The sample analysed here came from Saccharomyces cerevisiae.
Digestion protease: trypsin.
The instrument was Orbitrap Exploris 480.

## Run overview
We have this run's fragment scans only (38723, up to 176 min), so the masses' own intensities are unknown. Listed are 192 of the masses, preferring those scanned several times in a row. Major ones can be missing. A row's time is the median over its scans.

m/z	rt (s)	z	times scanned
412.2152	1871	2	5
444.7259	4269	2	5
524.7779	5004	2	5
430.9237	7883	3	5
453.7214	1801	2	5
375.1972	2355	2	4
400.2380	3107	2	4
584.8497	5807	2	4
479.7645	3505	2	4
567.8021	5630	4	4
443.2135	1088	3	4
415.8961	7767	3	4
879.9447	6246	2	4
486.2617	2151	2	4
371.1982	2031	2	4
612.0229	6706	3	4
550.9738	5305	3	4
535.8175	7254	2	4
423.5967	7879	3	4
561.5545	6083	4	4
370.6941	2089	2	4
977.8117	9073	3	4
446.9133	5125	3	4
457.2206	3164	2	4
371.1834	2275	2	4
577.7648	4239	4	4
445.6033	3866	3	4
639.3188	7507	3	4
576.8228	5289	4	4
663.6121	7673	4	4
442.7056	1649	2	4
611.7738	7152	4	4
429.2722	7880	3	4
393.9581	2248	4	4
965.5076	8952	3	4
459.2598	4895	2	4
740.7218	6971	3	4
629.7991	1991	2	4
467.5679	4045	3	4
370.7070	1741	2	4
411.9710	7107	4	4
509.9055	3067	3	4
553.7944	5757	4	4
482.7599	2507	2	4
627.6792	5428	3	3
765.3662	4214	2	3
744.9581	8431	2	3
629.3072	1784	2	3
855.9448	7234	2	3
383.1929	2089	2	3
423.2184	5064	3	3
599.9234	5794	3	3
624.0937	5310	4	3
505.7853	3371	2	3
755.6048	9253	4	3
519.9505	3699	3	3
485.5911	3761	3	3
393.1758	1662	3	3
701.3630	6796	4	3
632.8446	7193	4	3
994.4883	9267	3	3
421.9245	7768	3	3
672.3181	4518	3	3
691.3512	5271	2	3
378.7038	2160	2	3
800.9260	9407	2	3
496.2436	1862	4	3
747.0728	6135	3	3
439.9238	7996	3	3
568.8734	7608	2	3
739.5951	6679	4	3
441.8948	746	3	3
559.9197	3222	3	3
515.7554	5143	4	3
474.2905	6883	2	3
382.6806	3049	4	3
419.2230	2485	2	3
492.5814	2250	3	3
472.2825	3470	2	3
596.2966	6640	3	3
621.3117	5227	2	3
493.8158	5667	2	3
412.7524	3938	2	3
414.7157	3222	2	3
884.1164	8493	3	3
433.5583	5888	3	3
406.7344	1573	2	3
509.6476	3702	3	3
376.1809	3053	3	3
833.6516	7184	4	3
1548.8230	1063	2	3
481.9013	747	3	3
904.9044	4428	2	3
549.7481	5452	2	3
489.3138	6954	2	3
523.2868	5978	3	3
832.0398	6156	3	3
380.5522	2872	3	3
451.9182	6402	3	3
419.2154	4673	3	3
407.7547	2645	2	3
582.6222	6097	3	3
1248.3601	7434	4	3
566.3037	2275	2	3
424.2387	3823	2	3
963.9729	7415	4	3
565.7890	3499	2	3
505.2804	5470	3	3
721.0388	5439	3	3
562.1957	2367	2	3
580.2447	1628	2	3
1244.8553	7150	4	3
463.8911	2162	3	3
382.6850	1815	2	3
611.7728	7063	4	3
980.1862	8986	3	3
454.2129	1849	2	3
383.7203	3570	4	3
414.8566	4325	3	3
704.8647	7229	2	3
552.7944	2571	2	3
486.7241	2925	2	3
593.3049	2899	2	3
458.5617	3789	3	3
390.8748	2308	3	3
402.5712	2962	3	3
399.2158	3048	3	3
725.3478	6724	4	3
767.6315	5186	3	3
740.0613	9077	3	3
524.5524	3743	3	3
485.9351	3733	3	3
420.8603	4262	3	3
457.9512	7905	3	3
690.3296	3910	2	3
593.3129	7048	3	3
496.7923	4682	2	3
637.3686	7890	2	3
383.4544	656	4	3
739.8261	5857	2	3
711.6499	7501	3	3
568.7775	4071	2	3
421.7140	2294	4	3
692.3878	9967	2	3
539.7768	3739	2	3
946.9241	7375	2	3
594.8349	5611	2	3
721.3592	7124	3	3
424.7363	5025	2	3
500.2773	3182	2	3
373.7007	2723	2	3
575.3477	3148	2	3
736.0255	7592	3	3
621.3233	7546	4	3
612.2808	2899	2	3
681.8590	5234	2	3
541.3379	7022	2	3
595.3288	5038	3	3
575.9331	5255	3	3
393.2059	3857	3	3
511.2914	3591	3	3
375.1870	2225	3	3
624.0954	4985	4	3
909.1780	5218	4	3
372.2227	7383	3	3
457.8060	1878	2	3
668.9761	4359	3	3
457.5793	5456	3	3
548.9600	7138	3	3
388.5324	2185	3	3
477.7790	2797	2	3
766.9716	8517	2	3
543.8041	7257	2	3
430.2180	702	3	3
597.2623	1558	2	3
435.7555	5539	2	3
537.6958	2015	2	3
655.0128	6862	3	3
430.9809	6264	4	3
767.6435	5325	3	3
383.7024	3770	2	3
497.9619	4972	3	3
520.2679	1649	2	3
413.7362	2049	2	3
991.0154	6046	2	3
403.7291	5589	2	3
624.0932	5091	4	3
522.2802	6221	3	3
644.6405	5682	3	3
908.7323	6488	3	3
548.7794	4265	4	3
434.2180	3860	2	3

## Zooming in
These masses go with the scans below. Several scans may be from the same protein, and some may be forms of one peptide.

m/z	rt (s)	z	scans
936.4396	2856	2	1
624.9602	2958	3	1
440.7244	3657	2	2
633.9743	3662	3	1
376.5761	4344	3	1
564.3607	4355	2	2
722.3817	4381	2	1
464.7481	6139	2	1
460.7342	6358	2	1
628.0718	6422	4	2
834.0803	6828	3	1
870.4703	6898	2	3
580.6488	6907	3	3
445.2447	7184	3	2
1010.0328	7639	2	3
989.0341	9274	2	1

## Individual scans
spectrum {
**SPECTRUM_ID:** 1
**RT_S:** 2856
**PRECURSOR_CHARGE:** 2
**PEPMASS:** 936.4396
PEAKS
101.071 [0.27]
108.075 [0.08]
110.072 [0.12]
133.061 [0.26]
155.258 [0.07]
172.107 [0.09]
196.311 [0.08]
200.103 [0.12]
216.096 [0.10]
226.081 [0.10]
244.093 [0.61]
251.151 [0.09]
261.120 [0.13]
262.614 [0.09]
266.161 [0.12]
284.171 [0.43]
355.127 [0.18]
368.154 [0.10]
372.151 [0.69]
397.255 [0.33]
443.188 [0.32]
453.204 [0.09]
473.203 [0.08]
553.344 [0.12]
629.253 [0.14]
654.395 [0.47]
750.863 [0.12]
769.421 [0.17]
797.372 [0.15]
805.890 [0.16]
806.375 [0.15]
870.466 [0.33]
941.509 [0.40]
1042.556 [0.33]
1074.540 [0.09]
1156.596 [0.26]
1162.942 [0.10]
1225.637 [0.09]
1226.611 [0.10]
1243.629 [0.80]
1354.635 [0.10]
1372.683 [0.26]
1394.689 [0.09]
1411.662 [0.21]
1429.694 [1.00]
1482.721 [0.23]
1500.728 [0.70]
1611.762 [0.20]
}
Leading candidate: DQQAGESNTATDTGVIHK, 0.99
Protein: Mitochondrial escape protein 2 (YME2, P32843)
Peak annotations: {"y14": 1429.694, "y12": 1243.629, "y15": 1500.728, "b3": 372.151, "b2": 244.093, "y6": 654.395, "y2": 284.171, "y9": 941.509, "y8": 870.466, "y3": 397.255, "y10": 1042.556, "b4": 443.188, "Imm-Q": 101.071, "y11": 1156.596, "y13": 1372.683, "y15-H2O": 1482.721, "y16-NH3": 1611.762, "b3-NH3": 355.127, "y7": 769.421, "y16-H2O++": 805.890, "b6": 629.253, "y15++": 750.863, "Imm-H": 110.072, "y2-H2O": 266.161, "y5": 553.344, "int. QA": 200.103, "b2-H2O": 226.081, "y12-NH3": 1226.611, "a2": 216.096, "int. QA-CO": 172.107, "int. IH": 251.151}

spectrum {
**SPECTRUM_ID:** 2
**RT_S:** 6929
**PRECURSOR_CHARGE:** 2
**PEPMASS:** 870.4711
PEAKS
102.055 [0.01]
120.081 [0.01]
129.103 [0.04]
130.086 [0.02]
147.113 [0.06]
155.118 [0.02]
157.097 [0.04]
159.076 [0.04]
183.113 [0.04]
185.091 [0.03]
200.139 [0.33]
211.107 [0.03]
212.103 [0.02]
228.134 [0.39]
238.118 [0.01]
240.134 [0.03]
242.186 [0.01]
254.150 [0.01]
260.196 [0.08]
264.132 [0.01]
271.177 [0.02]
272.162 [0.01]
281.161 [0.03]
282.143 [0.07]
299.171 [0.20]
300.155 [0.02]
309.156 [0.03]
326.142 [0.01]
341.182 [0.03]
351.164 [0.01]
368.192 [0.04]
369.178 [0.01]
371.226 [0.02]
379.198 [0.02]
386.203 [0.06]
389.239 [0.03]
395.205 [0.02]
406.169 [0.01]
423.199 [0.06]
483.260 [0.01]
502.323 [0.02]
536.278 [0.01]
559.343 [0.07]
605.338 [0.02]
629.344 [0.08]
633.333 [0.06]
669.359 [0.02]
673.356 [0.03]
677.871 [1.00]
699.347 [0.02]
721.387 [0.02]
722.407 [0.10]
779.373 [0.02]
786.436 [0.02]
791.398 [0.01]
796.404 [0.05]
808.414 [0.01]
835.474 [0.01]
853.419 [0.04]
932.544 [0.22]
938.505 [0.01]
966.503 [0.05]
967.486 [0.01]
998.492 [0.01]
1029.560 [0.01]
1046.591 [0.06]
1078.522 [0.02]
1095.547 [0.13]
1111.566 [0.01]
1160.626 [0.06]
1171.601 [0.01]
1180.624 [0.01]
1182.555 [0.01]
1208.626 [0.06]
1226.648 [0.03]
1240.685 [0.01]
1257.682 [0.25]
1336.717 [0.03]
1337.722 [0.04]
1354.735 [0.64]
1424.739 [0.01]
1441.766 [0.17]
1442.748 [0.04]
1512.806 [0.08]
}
Leading candidate: NLASPPNNPIYGLELK, 0.99
Protein: Mitochondrial escape protein 2 (YME2, P32843)
Peak annotations: {"y12++": 677.871, "y12": 1354.735, "b2": 228.134, "a2": 200.139, "y11": 1257.682, "y8": 932.544, "b3": 299.171, "y13": 1441.766, "y6": 722.407, "y11++": 629.344, "y14": 1512.806, "y2": 260.196, "b3-NH3": 282.143, "y5": 559.343, "y9": 1046.591, "y1": 147.113, "y10": 1160.626, "b4": 386.203, "int. PPNNPI": 633.333, "int. PPNN": 423.199, "int. SP-CO": 157.097, "b4-H2O": 368.192, "y1-H2O": 129.103, "y12-H2O iso1": 1337.722, "int. AS": 159.076, "int. PIYGLE": 673.356, "b2-NH3": 211.107, "int. SP": 185.091, "y12-H2O": 1336.717, "b3-H2O": 281.161, "int. PPN": 309.156, "y3": 389.239, "int. GLE": 300.155, "y12-NH3++": 669.359, "y3-H2O": 371.226, "int. PN": 212.103, "y13++": 721.387, "y1-NH3": 130.086, "a3": 271.177, "y4": 502.323, "int. PNNPIY": 699.347, "int. PNNPI": 536.278, "b5": 483.260, "b4-NH3": 369.178, "int. LAS-H2O": 254.150, "y2-H2O": 242.186, "y9-NH3": 1029.560, "Imm-E": 102.055, "y13-NH3": 1424.739, "int. LAS": 272.162}

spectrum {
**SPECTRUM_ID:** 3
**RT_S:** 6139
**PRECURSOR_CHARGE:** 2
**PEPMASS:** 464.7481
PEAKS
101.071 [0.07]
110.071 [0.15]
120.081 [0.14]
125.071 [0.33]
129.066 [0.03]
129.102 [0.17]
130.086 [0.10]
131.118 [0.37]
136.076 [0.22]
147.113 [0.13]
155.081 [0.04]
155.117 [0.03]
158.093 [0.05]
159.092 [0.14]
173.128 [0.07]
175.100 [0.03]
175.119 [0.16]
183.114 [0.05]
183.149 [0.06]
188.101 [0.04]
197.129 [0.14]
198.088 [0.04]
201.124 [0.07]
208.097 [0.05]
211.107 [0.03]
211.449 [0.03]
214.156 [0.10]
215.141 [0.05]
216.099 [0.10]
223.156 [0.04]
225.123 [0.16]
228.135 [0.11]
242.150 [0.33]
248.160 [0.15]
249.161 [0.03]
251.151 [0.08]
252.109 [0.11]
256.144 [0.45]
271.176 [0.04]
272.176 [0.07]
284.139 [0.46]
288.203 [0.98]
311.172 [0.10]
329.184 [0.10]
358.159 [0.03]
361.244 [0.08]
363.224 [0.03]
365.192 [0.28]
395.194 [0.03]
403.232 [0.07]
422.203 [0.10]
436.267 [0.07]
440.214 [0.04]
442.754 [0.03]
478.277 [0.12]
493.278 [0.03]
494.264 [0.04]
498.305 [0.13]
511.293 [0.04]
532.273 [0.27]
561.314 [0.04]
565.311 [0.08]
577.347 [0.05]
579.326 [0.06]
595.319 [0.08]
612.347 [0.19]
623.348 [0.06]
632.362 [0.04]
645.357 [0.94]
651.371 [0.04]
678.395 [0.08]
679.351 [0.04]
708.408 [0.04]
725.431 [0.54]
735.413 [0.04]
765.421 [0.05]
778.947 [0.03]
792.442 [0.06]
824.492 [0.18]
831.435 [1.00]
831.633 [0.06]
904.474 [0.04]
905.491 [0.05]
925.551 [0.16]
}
Leading candidate: PWIEDLR, 0.99
Protein: Mitochondrial escape protein 2 (YME2, P32843)
Peak annotations: {"y6": 831.435, "y2": 288.203, "y5": 645.357, "b2": 284.139, "a2": 256.144, "y4": 532.273, "y1": 175.119, "Imm-W": 159.092, "y3": 403.232, "y1-NH3": 158.093, "y2-NH3": 271.176, "int. IED": 358.159}

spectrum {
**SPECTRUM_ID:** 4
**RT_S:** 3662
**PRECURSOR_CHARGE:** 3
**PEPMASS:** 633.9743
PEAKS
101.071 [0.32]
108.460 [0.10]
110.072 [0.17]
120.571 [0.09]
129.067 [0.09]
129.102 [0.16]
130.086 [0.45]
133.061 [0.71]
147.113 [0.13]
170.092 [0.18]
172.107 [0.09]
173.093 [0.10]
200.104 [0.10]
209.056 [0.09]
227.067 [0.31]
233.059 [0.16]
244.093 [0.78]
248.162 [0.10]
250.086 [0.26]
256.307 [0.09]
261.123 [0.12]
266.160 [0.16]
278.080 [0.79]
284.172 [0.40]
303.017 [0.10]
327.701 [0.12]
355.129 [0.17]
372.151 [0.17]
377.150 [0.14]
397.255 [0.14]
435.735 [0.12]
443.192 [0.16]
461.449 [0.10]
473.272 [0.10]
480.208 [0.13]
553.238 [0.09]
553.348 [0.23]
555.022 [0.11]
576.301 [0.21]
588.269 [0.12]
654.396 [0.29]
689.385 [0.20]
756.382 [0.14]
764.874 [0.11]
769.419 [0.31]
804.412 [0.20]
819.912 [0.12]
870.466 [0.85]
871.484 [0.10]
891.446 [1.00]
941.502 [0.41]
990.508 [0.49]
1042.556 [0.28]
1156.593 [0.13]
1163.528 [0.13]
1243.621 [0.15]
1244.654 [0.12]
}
Leading candidate: not identified

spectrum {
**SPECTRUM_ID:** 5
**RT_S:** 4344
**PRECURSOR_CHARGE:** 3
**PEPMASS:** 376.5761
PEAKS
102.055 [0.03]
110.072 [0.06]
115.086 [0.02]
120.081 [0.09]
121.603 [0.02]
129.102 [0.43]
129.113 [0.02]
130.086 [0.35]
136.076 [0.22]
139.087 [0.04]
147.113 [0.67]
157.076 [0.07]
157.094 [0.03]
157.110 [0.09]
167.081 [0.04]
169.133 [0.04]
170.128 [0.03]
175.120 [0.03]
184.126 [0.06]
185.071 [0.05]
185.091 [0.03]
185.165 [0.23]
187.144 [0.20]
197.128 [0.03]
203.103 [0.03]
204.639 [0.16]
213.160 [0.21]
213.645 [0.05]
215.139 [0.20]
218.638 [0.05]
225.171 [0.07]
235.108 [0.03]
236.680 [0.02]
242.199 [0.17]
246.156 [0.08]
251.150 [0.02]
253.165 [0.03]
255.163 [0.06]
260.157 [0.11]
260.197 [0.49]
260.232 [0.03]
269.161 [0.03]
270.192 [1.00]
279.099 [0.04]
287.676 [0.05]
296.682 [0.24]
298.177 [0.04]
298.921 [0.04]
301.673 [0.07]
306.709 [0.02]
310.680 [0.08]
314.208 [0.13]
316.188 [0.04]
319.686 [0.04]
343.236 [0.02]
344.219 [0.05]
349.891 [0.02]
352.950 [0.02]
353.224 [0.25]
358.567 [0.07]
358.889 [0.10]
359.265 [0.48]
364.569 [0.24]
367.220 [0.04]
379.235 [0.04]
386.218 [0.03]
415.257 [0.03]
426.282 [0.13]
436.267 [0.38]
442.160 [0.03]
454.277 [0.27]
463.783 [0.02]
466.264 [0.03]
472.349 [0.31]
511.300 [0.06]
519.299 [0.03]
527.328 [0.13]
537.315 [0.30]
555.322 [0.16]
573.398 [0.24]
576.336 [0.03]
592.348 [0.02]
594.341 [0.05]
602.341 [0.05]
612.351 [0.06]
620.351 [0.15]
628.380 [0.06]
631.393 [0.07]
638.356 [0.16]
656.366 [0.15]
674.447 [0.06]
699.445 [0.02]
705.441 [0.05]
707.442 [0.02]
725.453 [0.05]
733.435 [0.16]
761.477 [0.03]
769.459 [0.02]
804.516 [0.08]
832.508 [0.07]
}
Leading candidate: RLPSTTIVIK, 0.99
Protein: Mitochondrial escape protein 2 (YME2, P32843)
Peak annotations: {"b2": 270.192, "y1": 147.113, "y2": 260.197, "y3": 359.265, "y1-H2O": 129.102, "b4-H2O": 436.267, "y1-NH3": 130.086, "y4": 472.349, "b5-H2O": 537.315, "b4": 454.277, "y5": 573.398, "int. IV-CO": 185.165, "int. IV": 213.160, "int. TI": 215.139, "int. TI-CO": 187.144, "a2": 242.199, "b6-H2O": 638.356, "b5": 555.322, "int. TIV": 314.208, "a5": 527.328, "a4": 426.282, "y6": 674.447, "b3++": 184.126, "b4-H2O++": 218.638, "b6-H2O++": 319.686, "int. LPS": 298.177, "int. TTI": 316.188, "int. PS-H2O": 167.081, "int. TT": 203.103, "b2-NH3": 253.165, "int. PS": 185.091, "y7": 761.477, "int. TTIV": 415.257, "int. TI-H2O": 197.128, "b3-H2O++": 175.120, "b5-H2O++": 269.161, "y4++": 236.680, "a1": 129.113, "b7": 769.459}

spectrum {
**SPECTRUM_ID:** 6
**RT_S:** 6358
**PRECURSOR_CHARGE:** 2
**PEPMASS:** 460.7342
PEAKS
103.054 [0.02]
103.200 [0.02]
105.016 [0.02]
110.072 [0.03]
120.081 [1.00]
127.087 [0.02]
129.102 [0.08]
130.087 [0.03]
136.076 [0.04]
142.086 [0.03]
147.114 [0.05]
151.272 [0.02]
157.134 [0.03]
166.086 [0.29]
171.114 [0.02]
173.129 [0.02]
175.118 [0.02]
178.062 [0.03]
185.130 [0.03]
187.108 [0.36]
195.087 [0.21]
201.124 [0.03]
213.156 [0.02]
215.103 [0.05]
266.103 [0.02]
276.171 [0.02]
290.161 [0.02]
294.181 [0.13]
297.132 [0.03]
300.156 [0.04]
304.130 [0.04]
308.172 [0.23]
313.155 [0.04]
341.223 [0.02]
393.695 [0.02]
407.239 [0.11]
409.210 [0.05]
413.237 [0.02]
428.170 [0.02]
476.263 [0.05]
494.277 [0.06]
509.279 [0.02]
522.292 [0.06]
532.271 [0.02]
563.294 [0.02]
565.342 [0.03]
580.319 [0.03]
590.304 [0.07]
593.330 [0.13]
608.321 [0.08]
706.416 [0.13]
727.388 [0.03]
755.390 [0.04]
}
Leading candidate: GHLVSNFF, 0.99
Protein: Mitochondrial escape protein 2 (YME2, P32843)
Peak annotations: {"Imm-F": 120.081, "int. VS": 187.108, "y1": 166.086, "b3": 308.172, "b2": 195.087, "b4": 407.239, "b6": 608.321, "b6-H2O": 590.304, "b5": 494.277, "b5-H2O": 476.263, "y2": 313.155, "b7": 755.390, "a6": 580.319, "a7": 727.388, "Imm-H": 110.072, "b3-H2O": 290.161}

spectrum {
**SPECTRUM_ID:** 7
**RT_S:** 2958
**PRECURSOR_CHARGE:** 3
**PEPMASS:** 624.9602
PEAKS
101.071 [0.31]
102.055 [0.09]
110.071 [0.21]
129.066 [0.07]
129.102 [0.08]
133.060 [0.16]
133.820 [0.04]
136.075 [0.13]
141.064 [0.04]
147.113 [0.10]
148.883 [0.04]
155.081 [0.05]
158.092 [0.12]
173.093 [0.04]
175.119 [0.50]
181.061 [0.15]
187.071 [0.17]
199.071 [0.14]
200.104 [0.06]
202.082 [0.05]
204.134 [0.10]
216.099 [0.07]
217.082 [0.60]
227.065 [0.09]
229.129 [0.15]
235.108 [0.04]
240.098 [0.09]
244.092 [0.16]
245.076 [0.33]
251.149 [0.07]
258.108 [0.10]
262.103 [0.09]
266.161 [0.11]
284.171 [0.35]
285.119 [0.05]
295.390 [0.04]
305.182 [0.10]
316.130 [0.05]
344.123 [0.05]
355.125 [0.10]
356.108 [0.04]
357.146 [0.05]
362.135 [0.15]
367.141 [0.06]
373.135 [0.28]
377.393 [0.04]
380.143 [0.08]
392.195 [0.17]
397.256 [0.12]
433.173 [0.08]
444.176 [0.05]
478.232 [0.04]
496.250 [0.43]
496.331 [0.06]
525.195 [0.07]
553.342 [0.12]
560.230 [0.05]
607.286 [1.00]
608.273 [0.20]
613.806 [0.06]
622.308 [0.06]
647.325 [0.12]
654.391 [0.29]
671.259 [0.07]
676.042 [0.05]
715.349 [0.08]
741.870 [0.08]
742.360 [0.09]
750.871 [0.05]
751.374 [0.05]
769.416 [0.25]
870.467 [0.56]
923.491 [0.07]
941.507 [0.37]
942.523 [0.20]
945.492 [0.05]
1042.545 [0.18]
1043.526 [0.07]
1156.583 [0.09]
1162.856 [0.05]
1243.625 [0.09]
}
Against scan 1, this peptide measures about 0.99 Da heavier. Recurring here: scan 1's y6, y7, y8, y9, y10, y11, y12 and y15++. Moved by the same mass: scan 1's b3 to 373.135, b4 to 444.176.
Leading candidate: DQQ[Deamidated]AGESNTATDTGVIHK, 0.50; alternatively DQ[Deamidated]QAGESNTATDTGVIHK, 0.45
Positional isomers that this scan does not fully resolve.
Protein: Mitochondrial escape protein 2 (YME2, P32843)
Peak annotations (top candidate): {"y8": 870.467, "y9": 941.507, "y2": 284.171, "Imm-Q": 101.071, "y6": 654.391, "b3": 373.135, "y7": 769.416, "Imm-H": 110.071, "y10": 1042.545, "b2": 244.092, "y3": 397.256, "y5": 553.342, "y2-H2O": 266.161, "b3-H2O": 355.125, "y1": 147.113, "int. Q[Deamidated]AG": 258.108, "y15-NH3++": 742.360, "Imm-E": 102.055, "y11": 1156.583, "y12": 1243.625, "b2-NH3": 227.065, "y1-H2O": 129.102, "y15-H2O++": 741.870, "y14++": 715.349, "y9-H2O": 923.491, "a2": 216.099, "y12-NH3++": 613.806, "y12++": 622.308, "y4": 496.331, "y15++ iso1": 751.374, "y15++": 750.871, "b4": 444.176, "b3-NH3": 356.108}

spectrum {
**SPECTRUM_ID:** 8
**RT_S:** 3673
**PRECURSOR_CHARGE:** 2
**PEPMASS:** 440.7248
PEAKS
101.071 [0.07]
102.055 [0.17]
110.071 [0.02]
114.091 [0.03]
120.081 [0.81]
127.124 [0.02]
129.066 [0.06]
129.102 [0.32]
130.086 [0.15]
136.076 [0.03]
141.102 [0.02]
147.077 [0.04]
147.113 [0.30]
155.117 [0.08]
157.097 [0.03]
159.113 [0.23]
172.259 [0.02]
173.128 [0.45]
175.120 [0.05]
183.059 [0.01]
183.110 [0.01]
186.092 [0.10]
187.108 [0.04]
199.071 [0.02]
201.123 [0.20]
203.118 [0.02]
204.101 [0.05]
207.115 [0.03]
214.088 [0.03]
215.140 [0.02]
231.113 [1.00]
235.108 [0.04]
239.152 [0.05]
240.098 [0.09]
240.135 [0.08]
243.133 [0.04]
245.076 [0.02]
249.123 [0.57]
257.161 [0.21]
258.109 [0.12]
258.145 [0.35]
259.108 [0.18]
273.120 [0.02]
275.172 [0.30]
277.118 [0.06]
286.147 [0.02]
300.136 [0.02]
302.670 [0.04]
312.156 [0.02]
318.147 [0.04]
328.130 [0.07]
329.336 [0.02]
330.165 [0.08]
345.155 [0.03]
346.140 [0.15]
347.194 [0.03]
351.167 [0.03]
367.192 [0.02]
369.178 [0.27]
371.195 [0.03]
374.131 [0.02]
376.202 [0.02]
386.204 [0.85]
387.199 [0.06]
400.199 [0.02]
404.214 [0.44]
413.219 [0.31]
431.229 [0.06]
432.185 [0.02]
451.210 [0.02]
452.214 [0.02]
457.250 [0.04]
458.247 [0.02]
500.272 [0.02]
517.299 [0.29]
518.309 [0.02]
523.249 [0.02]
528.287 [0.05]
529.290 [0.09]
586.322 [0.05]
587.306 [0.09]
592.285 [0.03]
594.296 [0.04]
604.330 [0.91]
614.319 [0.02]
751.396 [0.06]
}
Leading candidate: EFSIEQK, 0.99
Protein: Mitochondrial escape protein 2 (YME2, P32843)
Peak annotations: {"y5": 604.330, "y3-H2O": 386.204, "Imm-F": 120.081, "a2": 249.123, "int. SI-CO": 173.128, "y3": 404.214, "y2-NH3": 258.145, "y1-H2O": 129.102, "y2": 275.172, "y1": 147.113, "y4": 517.299, "y2-H2O": 257.161, "int. SI": 201.123, "b2-H2O": 259.108, "a1": 102.055, "y1-NH3": 130.086, "b3-H2O": 346.140, "int. EQ": 258.109, "int. EQ-H2O": 240.098, "y5-NH3": 587.306, "int. SIE": 330.165, "Imm-Q": 101.071, "b2": 277.118, "y6": 751.396, "y5-H2O": 586.322, "int. IE": 243.133, "int. FS": 235.108, "y5++": 302.670, "int. IEQ": 371.195, "int. FS-CO": 207.115, "int. IE-CO": 215.140, "y4-NH3": 500.272, "y6++": 376.202, "int. SIE-H2O": 312.156}

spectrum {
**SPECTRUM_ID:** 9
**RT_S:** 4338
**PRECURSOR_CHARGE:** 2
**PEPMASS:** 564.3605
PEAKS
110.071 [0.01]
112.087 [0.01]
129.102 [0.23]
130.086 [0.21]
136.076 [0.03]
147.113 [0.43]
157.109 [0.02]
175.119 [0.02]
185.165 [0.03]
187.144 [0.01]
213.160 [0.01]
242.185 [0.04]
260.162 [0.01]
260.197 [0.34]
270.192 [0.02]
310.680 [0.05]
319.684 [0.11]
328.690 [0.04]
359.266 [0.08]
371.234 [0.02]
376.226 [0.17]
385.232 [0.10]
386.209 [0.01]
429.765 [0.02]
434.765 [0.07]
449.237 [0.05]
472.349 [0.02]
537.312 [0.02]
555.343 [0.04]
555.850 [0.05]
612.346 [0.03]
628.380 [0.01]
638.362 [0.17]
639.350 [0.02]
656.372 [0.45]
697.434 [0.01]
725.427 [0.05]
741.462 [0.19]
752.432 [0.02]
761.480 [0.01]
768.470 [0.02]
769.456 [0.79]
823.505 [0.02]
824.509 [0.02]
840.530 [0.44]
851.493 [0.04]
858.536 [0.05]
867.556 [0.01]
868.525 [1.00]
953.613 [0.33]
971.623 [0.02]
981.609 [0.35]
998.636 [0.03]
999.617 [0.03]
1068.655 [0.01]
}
Same neutral mass as scan 5, at another charge and at about the same time. Recurring here: scan 5's b2, b7, y1, y2, y3, y4 and y7.
Leading candidate: RLPSTTIVIK, 0.99
Protein: Mitochondrial escape protein 2 (YME2, P32843)
Peak annotations: {"b8": 868.525, "b7": 769.456, "b6": 656.372, "a8": 840.530, "y1": 147.113, "b9": 981.609, "y2": 260.197, "a9": 953.613, "y1-H2O": 129.102, "y1-NH3": 130.086, "a7": 741.462, "b7-H2O++": 376.226, "b6-H2O": 638.362, "b6-H2O++": 319.684, "b7++": 385.232, "y3": 359.266, "b8++": 434.765, "parent-NH3++": 555.850, "y8": 858.536, "b8-NH3": 851.493, "b6++": 328.690, "y2-H2O": 242.185, "int. IV-CO": 185.165, "b5-H2O": 537.312, "b7-NH3": 752.432, "y4": 472.349, "b6-NH3": 639.350, "b2": 270.192, "y8++": 429.765, "a6": 628.380, "Imm-R-NH3": 112.087, "int. IV": 213.160, "y7": 761.480}

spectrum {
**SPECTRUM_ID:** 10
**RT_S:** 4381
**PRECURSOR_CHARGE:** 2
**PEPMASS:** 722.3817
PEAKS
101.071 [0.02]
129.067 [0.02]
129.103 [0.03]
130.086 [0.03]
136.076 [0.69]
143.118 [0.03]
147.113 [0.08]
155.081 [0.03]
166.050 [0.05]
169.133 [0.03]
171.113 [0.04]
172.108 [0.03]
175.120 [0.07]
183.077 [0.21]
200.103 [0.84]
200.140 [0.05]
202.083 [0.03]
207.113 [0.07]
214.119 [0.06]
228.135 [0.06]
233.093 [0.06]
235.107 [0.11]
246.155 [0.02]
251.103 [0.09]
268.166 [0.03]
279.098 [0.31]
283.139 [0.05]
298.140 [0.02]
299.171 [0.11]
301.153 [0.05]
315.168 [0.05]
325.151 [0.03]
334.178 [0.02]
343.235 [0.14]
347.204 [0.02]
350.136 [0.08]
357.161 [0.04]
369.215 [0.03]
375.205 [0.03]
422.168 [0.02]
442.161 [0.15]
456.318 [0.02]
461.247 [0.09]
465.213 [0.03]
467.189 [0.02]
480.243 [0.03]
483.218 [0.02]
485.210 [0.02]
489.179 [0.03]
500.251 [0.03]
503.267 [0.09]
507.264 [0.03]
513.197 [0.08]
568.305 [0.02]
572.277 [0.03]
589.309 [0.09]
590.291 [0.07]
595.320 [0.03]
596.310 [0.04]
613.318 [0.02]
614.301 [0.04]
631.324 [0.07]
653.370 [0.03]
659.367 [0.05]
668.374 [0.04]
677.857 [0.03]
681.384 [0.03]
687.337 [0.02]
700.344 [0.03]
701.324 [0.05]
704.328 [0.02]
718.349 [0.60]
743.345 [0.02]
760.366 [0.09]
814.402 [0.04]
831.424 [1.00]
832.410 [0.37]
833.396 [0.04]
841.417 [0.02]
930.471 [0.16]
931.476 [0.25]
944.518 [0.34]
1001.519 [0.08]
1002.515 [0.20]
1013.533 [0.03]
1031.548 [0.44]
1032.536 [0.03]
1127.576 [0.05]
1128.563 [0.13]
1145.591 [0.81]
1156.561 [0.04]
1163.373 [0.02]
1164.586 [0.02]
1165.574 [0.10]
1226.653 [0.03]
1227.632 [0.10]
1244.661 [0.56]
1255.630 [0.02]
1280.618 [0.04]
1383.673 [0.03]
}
Leading candidate: AQVNSLIQQ[Deamidated]NTAR, 0.70; alternatively AQVNSLIQ[Deamidated]QNTAR, 0.30
Positional isomers that this scan does not fully resolve.
Protein: Mitochondrial escape protein 2 (YME2, P32843)
Peak annotations (top candidate): {"b2": 200.103, "y10": 1145.591, "y6": 718.349, "y11": 1244.661, "y9": 1031.548, "y8": 944.518, "b2-NH3": 183.077, "y10-NH3": 1128.563, "b3": 299.171, "y11-NH3": 1227.632, "y4": 461.247, "y1": 175.120, "y5": 590.291, "int. VN": 214.119, "int. QV": 228.135, "y10-H2O": 1127.576, "int. QV-CO": 200.140, "int. VNS": 301.153, "int. NSL": 315.168, "int. VNS-H2O": 283.139, "y6-NH3": 701.324, "y7-NH3": 814.402, "b6-NH3": 596.310, "y11-H2O": 1226.653, "int. NS": 202.083, "b6-H2O": 595.320, "y6-H2O": 700.344, "b5": 500.251, "y5-H2O": 572.277, "y9-H2O": 1013.533, "y12-H2O++": 677.857, "a2": 172.108, "Imm-Q": 101.071, "y2": 246.155, "y3": 347.204, "b5-NH3": 483.218}

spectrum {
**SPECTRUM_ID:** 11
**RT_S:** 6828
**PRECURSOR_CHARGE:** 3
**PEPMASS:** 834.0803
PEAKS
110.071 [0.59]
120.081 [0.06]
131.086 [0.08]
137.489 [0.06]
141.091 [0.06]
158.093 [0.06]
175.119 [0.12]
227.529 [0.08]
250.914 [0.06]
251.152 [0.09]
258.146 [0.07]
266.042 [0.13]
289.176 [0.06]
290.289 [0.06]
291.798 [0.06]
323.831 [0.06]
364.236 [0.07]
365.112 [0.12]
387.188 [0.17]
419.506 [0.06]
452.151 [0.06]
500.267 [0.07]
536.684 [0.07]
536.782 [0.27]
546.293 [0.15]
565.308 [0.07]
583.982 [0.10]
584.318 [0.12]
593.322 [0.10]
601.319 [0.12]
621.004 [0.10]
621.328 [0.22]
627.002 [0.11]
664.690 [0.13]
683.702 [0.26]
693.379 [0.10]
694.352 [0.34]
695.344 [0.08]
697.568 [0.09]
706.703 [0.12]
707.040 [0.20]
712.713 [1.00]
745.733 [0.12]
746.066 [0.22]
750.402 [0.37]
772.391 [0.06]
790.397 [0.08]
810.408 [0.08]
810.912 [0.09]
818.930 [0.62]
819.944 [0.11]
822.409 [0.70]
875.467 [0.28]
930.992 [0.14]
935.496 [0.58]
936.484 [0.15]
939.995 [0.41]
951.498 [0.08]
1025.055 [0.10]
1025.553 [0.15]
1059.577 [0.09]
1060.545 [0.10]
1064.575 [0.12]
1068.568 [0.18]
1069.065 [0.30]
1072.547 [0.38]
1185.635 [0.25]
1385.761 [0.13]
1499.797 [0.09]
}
Leading candidate: NC[Trioxidation]VSGIEIHNTVLHIQYENIR, 0.90
Protein: Mitochondrial escape protein 2 (YME2, P32843)
Peak annotations: {"y18+++": 712.713, "y6": 822.409, "y13++": 818.930, "Imm-H": 110.071, "y7": 935.496, "y15++": 939.995, "y8": 1072.547, "y12++": 750.402, "y5": 694.352, "y18++ iso1": 1069.065, "y14++": 875.467, "y8++": 536.782, "y9": 1185.635, "y19+++ iso1": 746.066, "y18++": 1068.568, "int. SGIE": 387.188, "y17++ iso1": 1025.553, "y15-H2O++": 930.992, "b2": 266.042, "y11": 1385.761, "y19+++": 745.733, "b3": 365.112, "y9-H2O++": 584.318, "y1": 175.119, "y17++": 1025.055, "y11++": 693.379, "y9++": 593.322, "y12": 1499.797, "int. IH": 251.152, "int. LHI": 364.236, "int. SGI": 258.146, "y1-NH3": 158.093}

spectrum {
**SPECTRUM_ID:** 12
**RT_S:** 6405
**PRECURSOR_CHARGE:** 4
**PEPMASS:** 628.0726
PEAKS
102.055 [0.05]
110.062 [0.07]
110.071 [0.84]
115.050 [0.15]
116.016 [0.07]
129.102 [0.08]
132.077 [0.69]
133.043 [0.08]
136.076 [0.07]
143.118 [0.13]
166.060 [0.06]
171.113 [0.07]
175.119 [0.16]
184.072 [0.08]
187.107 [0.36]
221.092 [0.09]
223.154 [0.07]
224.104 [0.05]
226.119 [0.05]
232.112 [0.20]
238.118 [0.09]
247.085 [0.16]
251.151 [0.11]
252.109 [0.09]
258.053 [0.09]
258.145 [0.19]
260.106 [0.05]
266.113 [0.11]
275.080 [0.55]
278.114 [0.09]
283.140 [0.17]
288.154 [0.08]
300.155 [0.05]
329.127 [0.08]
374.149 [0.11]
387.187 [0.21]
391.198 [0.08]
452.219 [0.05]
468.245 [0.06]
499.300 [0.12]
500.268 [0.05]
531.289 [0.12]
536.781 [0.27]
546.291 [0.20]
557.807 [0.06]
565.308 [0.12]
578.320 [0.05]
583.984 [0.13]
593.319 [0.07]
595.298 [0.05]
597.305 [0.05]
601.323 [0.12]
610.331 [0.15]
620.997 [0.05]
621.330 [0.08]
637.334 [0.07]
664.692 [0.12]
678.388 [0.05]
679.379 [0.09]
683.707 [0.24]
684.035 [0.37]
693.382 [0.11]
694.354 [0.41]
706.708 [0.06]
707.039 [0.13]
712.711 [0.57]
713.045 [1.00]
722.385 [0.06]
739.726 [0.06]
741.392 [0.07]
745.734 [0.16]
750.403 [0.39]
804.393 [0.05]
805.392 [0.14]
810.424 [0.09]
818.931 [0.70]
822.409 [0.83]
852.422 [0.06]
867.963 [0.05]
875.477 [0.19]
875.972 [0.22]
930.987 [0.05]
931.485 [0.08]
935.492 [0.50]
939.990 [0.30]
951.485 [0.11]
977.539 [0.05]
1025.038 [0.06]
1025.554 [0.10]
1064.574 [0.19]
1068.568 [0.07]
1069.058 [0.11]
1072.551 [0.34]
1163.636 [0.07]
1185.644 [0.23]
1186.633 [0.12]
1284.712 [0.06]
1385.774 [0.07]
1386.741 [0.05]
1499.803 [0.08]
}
Compared with scan 11, the neutral mass is about 9.04 Da heavier. The peaks in common include that scan's y12++, y13++, y14++, y15++, y17++, y18++, y18+++ and y19+++. Shifted by that mass: scan 11's b2 to 275.080, b3 to 374.149.
Leading candidate: NC[Carbamidomethyl]VSGIEIHNTVLHIQYENIR, 0.99
Protein: Mitochondrial escape protein 2 (YME2, P32843)
Peak annotations: {"y18+++ iso1": 713.045, "Imm-H": 110.071, "y6": 822.409, "y13++": 818.931, "y18+++": 712.711, "b2": 275.080, "y7": 935.492, "y5": 694.354, "y12++": 750.403, "int. VS": 187.107, "y8": 1072.551, "y15++": 939.990, "y8++": 536.781, "y17+++": 683.707, "y9": 1185.644, "y14++ iso1": 875.972, "int. SGIE": 387.187, "int. C[Carbamidomethyl]V-CO": 232.112, "y13+++": 546.291, "y14++": 875.477, "int. SGI": 258.145, "a2": 247.085, "y1": 175.119, "y19+++": 745.734, "y6-NH3": 805.392, "y14+++": 583.984, "int. GI-CO": 143.118, "y16+++": 664.692, "y4": 531.289, "y11++": 693.382, "b3": 374.149, "int. IH": 251.151, "b2-NH3": 258.053, "y13-NH3++": 810.424, "int. HN": 252.109, "y15-NH3++": 931.485, "y12": 1499.803, "Imm-C(cam)": 133.043, "y9++": 593.319, "int. IH-CO": 223.154, "y12-H2O++": 741.392, "y18++": 1068.568, "y11": 1385.774, "int. GI": 171.113, "Imm-Y": 136.076, "y10": 1284.712, "y7++": 468.245, "y17++": 1025.038, "y15-H2O++": 930.987, "Imm-E": 102.055, "y6-H2O": 804.393, "int. GIE": 300.155, "int. C[Carbamidomethyl]V": 260.106}

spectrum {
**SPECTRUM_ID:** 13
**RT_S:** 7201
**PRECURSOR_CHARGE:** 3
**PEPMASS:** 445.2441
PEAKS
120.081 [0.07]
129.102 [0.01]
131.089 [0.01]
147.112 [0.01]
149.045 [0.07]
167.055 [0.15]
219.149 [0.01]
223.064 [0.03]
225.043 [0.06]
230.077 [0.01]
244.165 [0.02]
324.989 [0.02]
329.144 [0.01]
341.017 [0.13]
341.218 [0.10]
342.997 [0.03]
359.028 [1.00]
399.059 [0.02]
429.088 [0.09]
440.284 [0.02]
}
Leading candidate: DGGVFATFVVPPK, 0.90
Protein: Mitochondrial escape protein 2 (YME2, P32843)
Peak annotations: {"y3": 341.218, "Imm-F": 120.081, "y2": 244.165, "y4": 440.284, "b3": 230.077, "y1-H2O": 129.102, "b4": 329.144, "y1": 147.112}

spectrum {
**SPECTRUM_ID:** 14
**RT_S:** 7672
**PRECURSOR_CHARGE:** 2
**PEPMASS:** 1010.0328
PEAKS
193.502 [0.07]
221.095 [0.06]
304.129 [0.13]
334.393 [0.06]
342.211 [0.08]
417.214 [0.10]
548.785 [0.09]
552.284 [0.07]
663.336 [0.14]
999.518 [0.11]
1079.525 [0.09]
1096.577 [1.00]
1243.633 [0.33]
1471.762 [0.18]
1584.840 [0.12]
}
Leading candidate: YGTIIDIFPPTAANNNVAK, 0.90
Protein: Mitochondrial escape protein 2 (YME2, P32843)
Peak annotations: {"y11": 1096.577, "y12": 1243.633, "y14": 1471.762, "b6": 663.336, "b3-H2O": 304.129, "y15": 1584.840, "y10": 999.518, "b4-H2O": 417.214, "y11++": 548.785, "b2": 221.095}

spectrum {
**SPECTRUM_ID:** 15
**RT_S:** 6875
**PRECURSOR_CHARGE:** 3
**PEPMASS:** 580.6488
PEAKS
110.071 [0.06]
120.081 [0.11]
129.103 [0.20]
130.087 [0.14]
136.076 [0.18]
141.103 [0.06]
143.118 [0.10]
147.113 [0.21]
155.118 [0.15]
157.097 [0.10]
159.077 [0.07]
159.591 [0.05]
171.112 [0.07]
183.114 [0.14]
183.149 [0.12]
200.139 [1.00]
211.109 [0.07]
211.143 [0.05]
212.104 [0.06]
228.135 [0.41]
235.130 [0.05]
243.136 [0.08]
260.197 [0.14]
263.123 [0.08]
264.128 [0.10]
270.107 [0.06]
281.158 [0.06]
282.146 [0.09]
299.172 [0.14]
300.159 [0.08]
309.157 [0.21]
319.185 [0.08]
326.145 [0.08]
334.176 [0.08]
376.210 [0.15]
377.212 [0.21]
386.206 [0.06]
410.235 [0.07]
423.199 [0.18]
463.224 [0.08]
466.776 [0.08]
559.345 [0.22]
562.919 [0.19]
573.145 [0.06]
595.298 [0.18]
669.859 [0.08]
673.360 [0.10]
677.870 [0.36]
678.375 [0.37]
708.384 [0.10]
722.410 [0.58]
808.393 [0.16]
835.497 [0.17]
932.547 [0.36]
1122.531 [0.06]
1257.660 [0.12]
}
The same neutral mass as scan 2, in a different charge state. The peaks in common include that scan's b3, b4, y1, y2, y5, y6, y8 and y12++.
Leading candidate: NLASPPNNPIYGLELK, 0.99
Protein: Mitochondrial escape protein 2 (YME2, P32843)
Peak annotations: {"a2": 200.139, "y6": 722.410, "b2": 228.135, "y12++ iso1": 678.375, "y8": 932.547, "y12++": 677.870, "y5": 559.345, "int. PPN": 309.157, "y1": 147.113, "y1-H2O": 129.103, "Imm-Y": 136.076, "int. PPNN": 423.199, "y7": 835.497, "b8": 808.393, "b3": 299.172, "y2": 260.197, "y1-NH3": 130.087, "int. PI-CO": 183.149, "int. PIYGLE": 673.360, "int. GL-CO": 143.118, "b3-NH3": 282.146, "int. LE": 243.136, "y8++": 466.776, "int. IYG": 334.176, "int. PNN": 326.145, "int. AS": 159.077, "int. GL": 171.112, "b2-NH3": 211.109, "b3-H2O": 281.158, "b4": 386.206, "int. PN": 212.104, "int. PI": 211.143}

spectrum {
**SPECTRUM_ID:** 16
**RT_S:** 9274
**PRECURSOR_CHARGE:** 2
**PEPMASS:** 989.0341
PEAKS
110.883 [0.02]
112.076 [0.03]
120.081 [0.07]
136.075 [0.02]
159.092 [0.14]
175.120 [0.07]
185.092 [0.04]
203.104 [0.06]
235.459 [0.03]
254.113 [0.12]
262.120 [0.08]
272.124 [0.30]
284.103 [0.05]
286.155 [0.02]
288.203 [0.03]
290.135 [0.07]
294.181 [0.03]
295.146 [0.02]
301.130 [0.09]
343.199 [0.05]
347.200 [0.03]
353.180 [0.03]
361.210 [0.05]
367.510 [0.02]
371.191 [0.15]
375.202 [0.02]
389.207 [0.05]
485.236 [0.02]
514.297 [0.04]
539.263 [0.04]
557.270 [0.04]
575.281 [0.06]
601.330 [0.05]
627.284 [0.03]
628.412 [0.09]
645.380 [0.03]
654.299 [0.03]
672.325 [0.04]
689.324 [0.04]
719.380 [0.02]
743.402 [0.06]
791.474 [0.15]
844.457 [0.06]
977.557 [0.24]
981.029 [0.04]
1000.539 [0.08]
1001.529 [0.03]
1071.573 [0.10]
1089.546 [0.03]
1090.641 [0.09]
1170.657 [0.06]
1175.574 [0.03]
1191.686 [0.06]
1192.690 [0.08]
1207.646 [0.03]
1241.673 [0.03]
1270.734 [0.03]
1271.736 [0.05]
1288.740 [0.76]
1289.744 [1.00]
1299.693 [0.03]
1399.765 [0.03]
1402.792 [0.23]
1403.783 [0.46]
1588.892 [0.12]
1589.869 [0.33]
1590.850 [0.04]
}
Leading candidate: TTSVWNPTLWYNLLLR, 0.99
Protein: Mitochondrial escape protein 2 (YME2, P32843)
Peak annotations: {"y10 iso1": 1289.744, "y10": 1288.740, "b3-H2O": 272.124, "y7": 977.557, "y11": 1402.792, "b4-H2O": 371.191, "y6": 791.474, "Imm-W": 159.092, "y12": 1588.892, "int. WN": 301.130, "y8": 1090.641, "y5": 628.412, "y9 iso1": 1192.690, "y1": 175.120, "b3": 290.135, "y9": 1191.686, "b5": 575.281, "b2": 203.104, "y13++": 844.457, "a4": 361.210, "b4": 389.207, "y10-NH3": 1271.736, "b6": 689.324, "b2-H2O": 185.092, "b5-H2O": 557.270, "y10-H2O": 1270.734, "y2": 288.203, "int. VW": 286.155, "Imm-Y": 136.075}

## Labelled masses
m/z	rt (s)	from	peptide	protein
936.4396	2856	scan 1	DQQAGESNTATDTGVIHK	YME2
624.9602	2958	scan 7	DQQ[Deamidated]AGESNTATDTGVIHK (site uncertain)	YME2
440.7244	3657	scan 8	EFSIEQK	YME2
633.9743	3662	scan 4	unknown	-
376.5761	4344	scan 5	RLPSTTIVIK	YME2
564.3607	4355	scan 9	RLPSTTIVIK	YME2
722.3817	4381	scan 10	AQVNSLIQQ[Deamidated]NTAR (site uncertain)	YME2
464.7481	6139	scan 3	PWIEDLR	YME2
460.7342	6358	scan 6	GHLVSNFF	YME2
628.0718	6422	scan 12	NC[Carbamidomethyl]VSGIEIHNTVLHIQYENIR	YME2
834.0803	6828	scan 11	NC[Trioxidation]VSGIEIHNTVLHIQYENIR	YME2
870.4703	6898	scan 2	NLASPPNNPIYGLELK	YME2
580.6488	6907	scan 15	NLASPPNNPIYGLELK	YME2
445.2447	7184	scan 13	DGGVFATFVVPPK	YME2
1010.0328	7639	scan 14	YGTIIDIFPPTAANNNVAK	YME2
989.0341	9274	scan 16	TTSVWNPTLWYNLLLR	YME2

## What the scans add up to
- Scans 1, 2, 3, 5, 6, 7, 8, 9, 10, 11, 12, 13, 14, 15 and 16: 11 peptides of Mitochondrial escape protein 2 (YME2, P32843). These scans cover residues 53-70, 86-101, 114-129, 137-149, 153-165, 187-203, 221-239, 253-273, 275-282 and 310-316 of its 850 residues.